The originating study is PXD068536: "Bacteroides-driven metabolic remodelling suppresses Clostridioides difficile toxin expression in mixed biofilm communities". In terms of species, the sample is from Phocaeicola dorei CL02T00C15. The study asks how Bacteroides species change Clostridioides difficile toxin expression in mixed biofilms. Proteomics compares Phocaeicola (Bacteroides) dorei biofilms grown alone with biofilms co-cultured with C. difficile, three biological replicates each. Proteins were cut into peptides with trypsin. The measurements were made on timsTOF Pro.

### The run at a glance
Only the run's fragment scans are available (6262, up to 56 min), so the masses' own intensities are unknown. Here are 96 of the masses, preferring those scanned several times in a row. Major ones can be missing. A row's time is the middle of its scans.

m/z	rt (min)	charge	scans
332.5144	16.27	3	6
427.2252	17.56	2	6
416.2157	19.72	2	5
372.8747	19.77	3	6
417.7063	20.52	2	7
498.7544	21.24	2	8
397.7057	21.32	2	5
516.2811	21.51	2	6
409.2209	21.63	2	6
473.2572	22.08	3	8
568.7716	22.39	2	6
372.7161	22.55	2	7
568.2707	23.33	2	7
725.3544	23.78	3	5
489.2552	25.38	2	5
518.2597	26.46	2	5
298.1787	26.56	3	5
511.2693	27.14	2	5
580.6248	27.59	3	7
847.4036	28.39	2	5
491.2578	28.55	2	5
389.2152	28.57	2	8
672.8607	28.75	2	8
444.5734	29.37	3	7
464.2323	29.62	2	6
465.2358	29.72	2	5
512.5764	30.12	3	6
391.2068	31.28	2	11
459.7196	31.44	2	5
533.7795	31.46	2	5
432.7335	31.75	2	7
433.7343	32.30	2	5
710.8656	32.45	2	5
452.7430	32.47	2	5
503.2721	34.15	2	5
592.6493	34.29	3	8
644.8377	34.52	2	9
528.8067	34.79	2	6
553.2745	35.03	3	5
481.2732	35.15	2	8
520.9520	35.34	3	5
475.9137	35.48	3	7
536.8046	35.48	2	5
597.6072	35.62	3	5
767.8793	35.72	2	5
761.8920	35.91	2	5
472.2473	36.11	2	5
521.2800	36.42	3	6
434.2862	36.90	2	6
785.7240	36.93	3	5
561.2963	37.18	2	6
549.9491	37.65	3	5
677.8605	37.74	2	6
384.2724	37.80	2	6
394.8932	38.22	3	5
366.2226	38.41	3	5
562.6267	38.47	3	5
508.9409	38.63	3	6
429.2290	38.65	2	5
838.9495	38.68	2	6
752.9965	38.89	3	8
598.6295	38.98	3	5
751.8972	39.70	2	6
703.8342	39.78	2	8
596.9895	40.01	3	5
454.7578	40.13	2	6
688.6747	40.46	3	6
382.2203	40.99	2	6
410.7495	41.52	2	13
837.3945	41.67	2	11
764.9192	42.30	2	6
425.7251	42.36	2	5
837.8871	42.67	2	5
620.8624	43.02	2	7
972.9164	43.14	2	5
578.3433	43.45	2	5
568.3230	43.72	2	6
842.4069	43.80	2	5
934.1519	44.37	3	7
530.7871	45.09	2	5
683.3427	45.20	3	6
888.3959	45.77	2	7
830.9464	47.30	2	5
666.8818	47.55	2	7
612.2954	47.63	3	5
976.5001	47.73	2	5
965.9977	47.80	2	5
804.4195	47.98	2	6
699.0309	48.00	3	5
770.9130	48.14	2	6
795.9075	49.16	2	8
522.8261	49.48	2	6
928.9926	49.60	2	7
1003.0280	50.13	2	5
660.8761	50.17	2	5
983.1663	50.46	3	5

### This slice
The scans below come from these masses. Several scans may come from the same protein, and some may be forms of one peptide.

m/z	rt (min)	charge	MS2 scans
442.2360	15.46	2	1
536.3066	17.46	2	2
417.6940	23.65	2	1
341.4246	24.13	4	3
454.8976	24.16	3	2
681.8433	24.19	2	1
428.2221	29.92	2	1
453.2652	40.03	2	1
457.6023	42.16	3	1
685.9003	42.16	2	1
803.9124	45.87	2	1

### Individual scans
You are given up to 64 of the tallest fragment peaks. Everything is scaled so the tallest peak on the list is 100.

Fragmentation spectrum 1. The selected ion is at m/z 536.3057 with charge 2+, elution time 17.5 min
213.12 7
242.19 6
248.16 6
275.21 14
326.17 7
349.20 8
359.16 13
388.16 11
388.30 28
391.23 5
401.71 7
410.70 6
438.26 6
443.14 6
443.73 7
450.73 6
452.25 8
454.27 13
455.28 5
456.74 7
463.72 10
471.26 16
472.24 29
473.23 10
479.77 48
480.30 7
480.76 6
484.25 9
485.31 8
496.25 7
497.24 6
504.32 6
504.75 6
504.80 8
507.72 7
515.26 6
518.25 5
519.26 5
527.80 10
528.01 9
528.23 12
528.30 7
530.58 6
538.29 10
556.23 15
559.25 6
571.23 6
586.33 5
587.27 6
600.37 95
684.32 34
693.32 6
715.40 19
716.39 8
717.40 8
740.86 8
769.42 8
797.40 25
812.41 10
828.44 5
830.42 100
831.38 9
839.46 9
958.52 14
Peptide matches:
* LKDDPDLKK | 99%
Explained peaks:
* 275.21 = y2 +KK
* 388.30 = y3 +L
* 600.37 = y5 +PD
* 715.40 = y6 +D
* 830.42 = y7 +D
* 958.52 = y8 +K
* 479.77 = y8(2+)
* 242.19 = b2 +LK
* 472.24 = b4 +DD
* 684.32 = b6 +PD
* 797.40 = b7 +L
* 485.31 = y4-H2O
* 349.20 = y6-H2O(2+)
* 812.41 = y7-H2O
* 471.26 = y8-NH3(2+)
* 326.17 = PDL internal
* 359.16 = KDD internal
* 443.14 = DDPD internal
* 454.27 = PDLK internal

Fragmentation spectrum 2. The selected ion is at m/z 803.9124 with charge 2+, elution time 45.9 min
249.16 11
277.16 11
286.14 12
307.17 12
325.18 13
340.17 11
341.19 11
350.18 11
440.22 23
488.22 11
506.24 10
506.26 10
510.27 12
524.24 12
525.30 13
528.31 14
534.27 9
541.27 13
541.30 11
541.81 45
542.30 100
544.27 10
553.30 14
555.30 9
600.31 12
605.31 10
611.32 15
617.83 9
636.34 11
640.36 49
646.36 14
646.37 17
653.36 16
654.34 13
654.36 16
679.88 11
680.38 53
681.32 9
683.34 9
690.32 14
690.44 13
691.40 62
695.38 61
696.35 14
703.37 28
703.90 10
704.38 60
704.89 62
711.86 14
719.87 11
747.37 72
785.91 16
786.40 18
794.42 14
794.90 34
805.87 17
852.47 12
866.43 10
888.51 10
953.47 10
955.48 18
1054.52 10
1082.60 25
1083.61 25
Peptide matches:
* IPNDLTSYVSDNLR | 99%
Explained peaks:
* 703.37 = y6
* 866.43 = y7 +Y
* 953.47 = y8 +S
* 1054.52 = y9 +T
* 747.37 = y13(2+)
* 325.18 = b3 +IPN
* 440.22 = b4 +D
* 553.30 = b5 +L
* 654.34 = b6 +T
* 690.32 = y12-NH3(2+)
* 636.34 = b6-H2O
* 525.30 = a5
* 794.90 = precursor-H2O(2+)

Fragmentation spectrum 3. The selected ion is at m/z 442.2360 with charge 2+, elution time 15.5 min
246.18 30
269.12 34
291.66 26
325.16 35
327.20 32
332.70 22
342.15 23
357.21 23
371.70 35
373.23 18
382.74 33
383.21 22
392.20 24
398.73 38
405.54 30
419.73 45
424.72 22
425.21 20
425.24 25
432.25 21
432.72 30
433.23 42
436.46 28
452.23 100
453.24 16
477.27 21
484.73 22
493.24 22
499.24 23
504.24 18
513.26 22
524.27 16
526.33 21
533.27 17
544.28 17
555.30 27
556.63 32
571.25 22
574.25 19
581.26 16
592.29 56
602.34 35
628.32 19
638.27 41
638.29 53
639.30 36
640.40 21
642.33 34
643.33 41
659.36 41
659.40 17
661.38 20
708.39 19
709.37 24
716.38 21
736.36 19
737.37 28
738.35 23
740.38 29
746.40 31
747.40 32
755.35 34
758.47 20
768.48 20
Peptide matches:
* HSQVGEVK | 95%
Explained peaks:
* 246.18 = y2 +VK
* 432.25 = y4 +GE
* 659.36 = y6 +QV
* 746.40 = y7 +S
* 452.23 = b4
* 638.29 = b6 +GE
* 737.37 = b7 +V
* 357.21 = y3-H2O
* 325.16 = a3
* 433.23 = precursor-H2O(2+)

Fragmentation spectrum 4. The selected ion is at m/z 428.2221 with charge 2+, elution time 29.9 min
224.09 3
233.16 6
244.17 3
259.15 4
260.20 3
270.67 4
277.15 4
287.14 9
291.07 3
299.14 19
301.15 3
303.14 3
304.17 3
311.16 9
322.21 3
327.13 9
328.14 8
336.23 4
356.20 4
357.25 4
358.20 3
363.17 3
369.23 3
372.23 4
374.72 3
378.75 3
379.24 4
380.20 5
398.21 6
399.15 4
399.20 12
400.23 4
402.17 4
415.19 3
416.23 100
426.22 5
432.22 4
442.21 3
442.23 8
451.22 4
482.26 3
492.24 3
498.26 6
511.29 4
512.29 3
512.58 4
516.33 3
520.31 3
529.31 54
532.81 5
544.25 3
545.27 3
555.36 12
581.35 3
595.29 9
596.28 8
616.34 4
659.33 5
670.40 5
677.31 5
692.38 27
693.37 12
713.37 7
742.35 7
Peptide matches:
* YYIPSGR | 90%
Explained peaks:
* 416.23 = y4
* 529.31 = y5 +I
* 692.38 = y6 +Y
* 327.13 = b2 +YY
* 398.21 = y4-H2O
* 399.20 = y4-NH3
* 511.29 = y5-H2O
* 512.29 = y5-NH3
* 299.14 = a2

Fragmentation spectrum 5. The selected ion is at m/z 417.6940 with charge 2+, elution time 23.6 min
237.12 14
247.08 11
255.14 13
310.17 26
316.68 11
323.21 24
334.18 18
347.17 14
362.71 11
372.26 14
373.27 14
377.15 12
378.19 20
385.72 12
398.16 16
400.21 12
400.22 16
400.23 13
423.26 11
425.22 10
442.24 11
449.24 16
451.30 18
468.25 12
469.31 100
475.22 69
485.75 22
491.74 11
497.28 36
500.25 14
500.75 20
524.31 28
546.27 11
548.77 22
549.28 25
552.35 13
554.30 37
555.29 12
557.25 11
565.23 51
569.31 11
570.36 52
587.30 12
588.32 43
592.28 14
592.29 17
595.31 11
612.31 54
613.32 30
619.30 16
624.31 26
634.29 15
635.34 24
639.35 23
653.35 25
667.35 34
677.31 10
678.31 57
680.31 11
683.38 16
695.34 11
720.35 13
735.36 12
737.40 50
Peptide matches:
* DMLQGDR | 40%
Explained peaks:
* 347.17 = y3 +GDR
* 475.22 = y4 +Q
* 588.32 = y5 +L
* 247.08 = b2 +DM

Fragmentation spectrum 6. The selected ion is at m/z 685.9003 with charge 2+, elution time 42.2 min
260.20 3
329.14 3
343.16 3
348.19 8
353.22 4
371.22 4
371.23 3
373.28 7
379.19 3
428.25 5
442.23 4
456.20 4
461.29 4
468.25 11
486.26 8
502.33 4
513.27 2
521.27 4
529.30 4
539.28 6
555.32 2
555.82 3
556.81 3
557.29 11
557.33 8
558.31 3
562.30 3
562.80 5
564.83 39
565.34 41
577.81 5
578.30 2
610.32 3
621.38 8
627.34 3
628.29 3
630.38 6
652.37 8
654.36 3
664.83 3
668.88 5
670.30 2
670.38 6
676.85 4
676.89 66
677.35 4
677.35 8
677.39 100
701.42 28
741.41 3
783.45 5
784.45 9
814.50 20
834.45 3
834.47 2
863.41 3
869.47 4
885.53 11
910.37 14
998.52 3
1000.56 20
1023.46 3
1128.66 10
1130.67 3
Peptide matches:
* EIKDAIAQEILK | 99%
Explained peaks:
* 260.20 = y2 +LK
* 373.28 = y3 +I
* 502.33 = y4 +E
* 630.38 = y5 +Q
* 701.42 = y6 +A
* 814.50 = y7 +I
* 885.53 = y8 +A
* 1000.56 = y9 +D
* 1128.66 = y10 +K
* 564.83 = y10(2+)
* 621.38 = y11(2+) +I
* 371.23 = b3 +EIK
* 486.26 = b4 +D
* 557.29 = b5 +A
* 670.38 = b6 +I
* 741.41 = b7 +A
* 869.47 = b8 +Q
* 998.52 = b9 +E
* 353.22 = b3-H2O
* 468.25 = b4-H2O
* 539.28 = b5-H2O
* 652.37 = b6-H2O
* 529.30 = a5
* 676.89 = precursor-H2O(2+)
* 677.39 = precursor-NH3(2+)
* 428.25 = IKDA internal
* 442.23 = IAQE internal
* 565.34 = y10(2+) 13C

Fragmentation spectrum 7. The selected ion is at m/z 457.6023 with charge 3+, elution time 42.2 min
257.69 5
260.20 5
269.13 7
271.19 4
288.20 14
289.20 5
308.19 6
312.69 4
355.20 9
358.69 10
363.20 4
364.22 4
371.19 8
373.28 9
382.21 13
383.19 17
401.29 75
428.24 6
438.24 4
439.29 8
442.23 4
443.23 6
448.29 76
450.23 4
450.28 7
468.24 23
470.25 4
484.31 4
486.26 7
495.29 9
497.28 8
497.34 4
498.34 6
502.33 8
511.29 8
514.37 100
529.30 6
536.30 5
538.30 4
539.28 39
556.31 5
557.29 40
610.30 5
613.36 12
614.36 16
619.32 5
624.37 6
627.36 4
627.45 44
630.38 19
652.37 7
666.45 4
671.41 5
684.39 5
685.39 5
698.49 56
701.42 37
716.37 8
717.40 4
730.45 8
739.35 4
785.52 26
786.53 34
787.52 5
The same neutral mass as scan 6, in a different charge state and at about the same time. Shared peaks include that scan's b4, b5, y2, y3, y4, y5 and y6.
Peptide matches:
* EIKDAIAQEILK | 99%
Explained peaks:
* 260.20 = y2 +LK
* 373.28 = y3 +I
* 502.33 = y4 +E
* 630.38 = y5 +Q
* 701.42 = y6 +A
* 486.26 = b4
* 557.29 = b5 +A
* 556.31 = b10(2+)
* 484.31 = y4-H2O
* 613.36 = y5-NH3
* 684.39 = y6-NH3
* 468.24 = b4-H2O
* 539.28 = b5-H2O
* 652.37 = b6-H2O
* 529.30 = a5
* 371.19 = QEI internal
* 442.23 = IAQE internal
Looks chimeric with: QSALLIIR (2+), giving y2 288.20, y3 401.29, y4 514.37, y5 627.45, y6 698.49, y7 785.52

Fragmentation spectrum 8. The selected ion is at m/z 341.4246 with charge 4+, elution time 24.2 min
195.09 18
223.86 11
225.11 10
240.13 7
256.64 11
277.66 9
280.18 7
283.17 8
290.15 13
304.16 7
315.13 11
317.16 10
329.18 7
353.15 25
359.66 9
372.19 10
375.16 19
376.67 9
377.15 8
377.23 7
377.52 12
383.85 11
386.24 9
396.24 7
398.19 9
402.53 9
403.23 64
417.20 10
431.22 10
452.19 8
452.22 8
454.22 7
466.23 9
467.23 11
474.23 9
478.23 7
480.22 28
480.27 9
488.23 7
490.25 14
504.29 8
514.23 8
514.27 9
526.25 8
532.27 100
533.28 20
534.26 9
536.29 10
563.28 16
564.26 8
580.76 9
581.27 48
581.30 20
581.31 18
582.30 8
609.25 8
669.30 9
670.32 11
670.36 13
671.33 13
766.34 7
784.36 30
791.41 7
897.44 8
Peptide matches:
* LTHNLDHELDR | 99%
Explained peaks:
* 290.15 = y2 +DR
* 403.23 = y3 +L
* 532.27 = y4 +E
* 784.36 = y6 +DH
* 897.44 = y7 +L
* 417.20 = y10(3+) +THN
* 466.23 = b4
* 514.27 = y4-H2O
* 766.34 = y6-H2O
* 480.22 = HNLD internal

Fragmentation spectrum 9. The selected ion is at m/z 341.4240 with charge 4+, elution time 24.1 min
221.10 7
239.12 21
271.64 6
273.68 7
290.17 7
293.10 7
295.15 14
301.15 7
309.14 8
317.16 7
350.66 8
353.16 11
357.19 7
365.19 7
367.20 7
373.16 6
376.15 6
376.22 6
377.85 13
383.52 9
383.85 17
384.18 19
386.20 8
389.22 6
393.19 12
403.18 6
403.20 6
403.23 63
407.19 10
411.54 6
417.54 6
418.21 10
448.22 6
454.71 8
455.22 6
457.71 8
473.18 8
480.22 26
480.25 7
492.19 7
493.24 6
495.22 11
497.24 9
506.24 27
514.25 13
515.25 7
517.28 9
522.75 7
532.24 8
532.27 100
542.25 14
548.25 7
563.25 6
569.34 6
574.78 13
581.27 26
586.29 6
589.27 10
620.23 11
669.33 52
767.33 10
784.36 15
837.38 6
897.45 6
Same precursor as scan 8 and at about the same time. The peaks in common include that scan's y3, y4, y6 and y7.
Peptide matches:
* LTHNLDHELDR | 99%
Explained peaks:
* 403.23 = y3 +LDR
* 532.27 = y4 +E
* 669.33 = y5 +H
* 784.36 = y6 +D
* 897.45 = y7 +L
* 506.24 = y8(2+) +N
* 574.78 = y9(2+) +H
* 383.52 = y9(3+)
* 290.17 = b5(2+)
* 386.20 = y3-NH3
* 514.25 = y4-H2O
* 515.25 = y4-NH3
* 767.33 = y6-NH3
* 497.24 = y8-H2O(2+)
* 448.22 = b4-H2O
* 239.12 = TH internal
* 365.19 = HNL internal
* 480.22 = HNLD internal

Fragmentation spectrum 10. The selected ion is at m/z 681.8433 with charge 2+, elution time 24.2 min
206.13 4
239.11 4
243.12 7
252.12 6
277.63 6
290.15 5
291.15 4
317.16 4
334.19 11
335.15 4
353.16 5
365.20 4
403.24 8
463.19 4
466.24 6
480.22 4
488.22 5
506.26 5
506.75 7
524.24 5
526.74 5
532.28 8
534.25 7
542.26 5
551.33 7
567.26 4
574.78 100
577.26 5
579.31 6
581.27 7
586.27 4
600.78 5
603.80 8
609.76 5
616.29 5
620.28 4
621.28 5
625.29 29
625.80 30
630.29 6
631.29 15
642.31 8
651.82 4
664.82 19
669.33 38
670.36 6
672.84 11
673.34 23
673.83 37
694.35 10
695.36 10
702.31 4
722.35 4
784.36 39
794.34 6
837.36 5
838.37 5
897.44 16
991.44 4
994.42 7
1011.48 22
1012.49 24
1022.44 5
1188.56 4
Same neutral mass as scan 8, in a different charge state and at about the same time. The peaks in common include scan 8's b4, y2, y3, y4, y6 and y7.
Peptide matches:
* LTHNLDHELDR | 99%
Explained peaks:
* 290.15 = y2 +DR
* 403.24 = y3 +L
* 532.28 = y4 +E
* 669.33 = y5 +H
* 784.36 = y6 +D
* 897.44 = y7 +L
* 1011.48 = y8 +N
* 506.26 = y8(2+)
* 574.78 = y9(2+) +H
* 625.29 = y10(2+) +T
* 466.24 = b4
* 694.35 = b6 +LD
* 1188.56 = b10
* 616.29 = y10-H2O(2+)
* 334.19 = b3-H2O
* 586.27 = b10-NH3(2+)
* 672.84 = precursor-H2O(2+)
* 673.34 = precursor-NH3(2+)
* 239.11 = TH internal
* 1012.49 = y8 13C

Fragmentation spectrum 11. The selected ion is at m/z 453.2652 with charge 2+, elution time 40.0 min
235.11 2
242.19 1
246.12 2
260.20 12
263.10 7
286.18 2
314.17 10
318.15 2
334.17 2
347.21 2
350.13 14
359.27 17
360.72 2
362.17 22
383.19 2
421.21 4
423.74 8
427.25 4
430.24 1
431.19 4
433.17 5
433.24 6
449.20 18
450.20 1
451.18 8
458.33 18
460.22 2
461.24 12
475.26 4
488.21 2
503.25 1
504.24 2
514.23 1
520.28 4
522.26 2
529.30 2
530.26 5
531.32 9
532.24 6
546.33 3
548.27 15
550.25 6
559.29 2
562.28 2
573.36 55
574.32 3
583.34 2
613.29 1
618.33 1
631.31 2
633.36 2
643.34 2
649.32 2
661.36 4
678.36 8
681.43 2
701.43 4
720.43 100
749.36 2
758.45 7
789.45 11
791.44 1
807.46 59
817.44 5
Peptide matches:
* FGGIGSVIR | 65%
Explained peaks:
* 531.32 = y5
* 701.43 = y7 +GI
* 758.45 = y8 +G
* 618.33 = b7

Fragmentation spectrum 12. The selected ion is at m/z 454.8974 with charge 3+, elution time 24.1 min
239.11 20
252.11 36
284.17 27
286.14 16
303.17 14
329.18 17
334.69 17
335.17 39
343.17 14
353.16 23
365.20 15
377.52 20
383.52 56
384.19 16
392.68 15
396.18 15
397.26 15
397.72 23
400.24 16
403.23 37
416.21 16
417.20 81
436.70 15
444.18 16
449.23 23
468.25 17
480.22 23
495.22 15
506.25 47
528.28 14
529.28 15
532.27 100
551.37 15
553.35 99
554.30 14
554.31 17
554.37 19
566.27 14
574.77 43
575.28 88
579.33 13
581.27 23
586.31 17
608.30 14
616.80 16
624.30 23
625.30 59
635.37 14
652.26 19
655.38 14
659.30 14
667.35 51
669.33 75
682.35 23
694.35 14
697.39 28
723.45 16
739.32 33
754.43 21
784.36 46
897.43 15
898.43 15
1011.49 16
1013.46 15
The same neutral mass as scan 8, at another charge and at about the same time. Recurring here: scan 8's y3, y4, y6, y7 and y10(3+).
Peptide matches:
* LTHNLDHELDR | 99%
Explained peaks:
* 403.23 = y3 +LDR
* 532.27 = y4 +E
* 669.33 = y5 +H
* 335.17 = y5(2+)
* 784.36 = y6 +D
* 392.68 = y6(2+)
* 897.43 = y7 +L
* 449.23 = y7(2+)
* 1011.49 = y8 +N
* 506.25 = y8(2+)
* 574.77 = y9(2+) +H
* 383.52 = y9(3+)
* 625.30 = y10(2+) +T
* 417.20 = y10(3+)
* 579.33 = b5
* 694.35 = b6 +D
* 416.21 = b7(2+) +H
* 566.27 = y9-NH3(2+)
* 616.80 = y10-NH3(2+)
* 353.16 = THN internal
* 365.20 = HNL internal
* 480.22 = HNLD internal
* 495.22 = LDHE internal
* 898.43 = y7 13C

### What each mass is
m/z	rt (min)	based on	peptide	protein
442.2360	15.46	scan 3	HSQVGEVK	PDZ domain-containing protein (A0AB35C295)
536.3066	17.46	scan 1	LKDDPDLKK	PDZ domain-containing protein (A0AB35C295)
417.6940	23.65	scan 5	DMLQGDR (only a guess)	PDZ domain-containing protein (A0AB35C295), if the peptide is right
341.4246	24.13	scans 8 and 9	LTHNLDHELDR	PDZ domain-containing protein (A0AB35C295)
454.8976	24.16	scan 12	LTHNLDHELDR	PDZ domain-containing protein (A0AB35C295)
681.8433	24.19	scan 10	LTHNLDHELDR	PDZ domain-containing protein (A0AB35C295)
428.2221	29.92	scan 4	YYIPSGR	PDZ domain-containing protein (A0AB35C295)
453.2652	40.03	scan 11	FGGIGSVIR (uncertain)	PDZ domain-containing protein (A0AB35C295), if the peptide is right
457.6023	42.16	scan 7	EIKDAIAQEILK	PDZ domain-containing protein (A0AB35C295)
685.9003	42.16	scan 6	EIKDAIAQEILK	PDZ domain-containing protein (A0AB35C295)
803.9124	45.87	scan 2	IPNDLTSYVSDNLR	PDZ domain-containing protein (A0AB35C295)

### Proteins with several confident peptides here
- Scans 1, 2, 3, 4, 6, 7, 8, 9, 10 and 12: 6 peptides of PDZ domain-containing protein (KSU80_03210, A0AB35C295). These scans cover residues 147-160, 352-358, 434-441, 499-509, 513-524 and 537-545 of its 564 residues. Scans 5 and 11 may belong here too.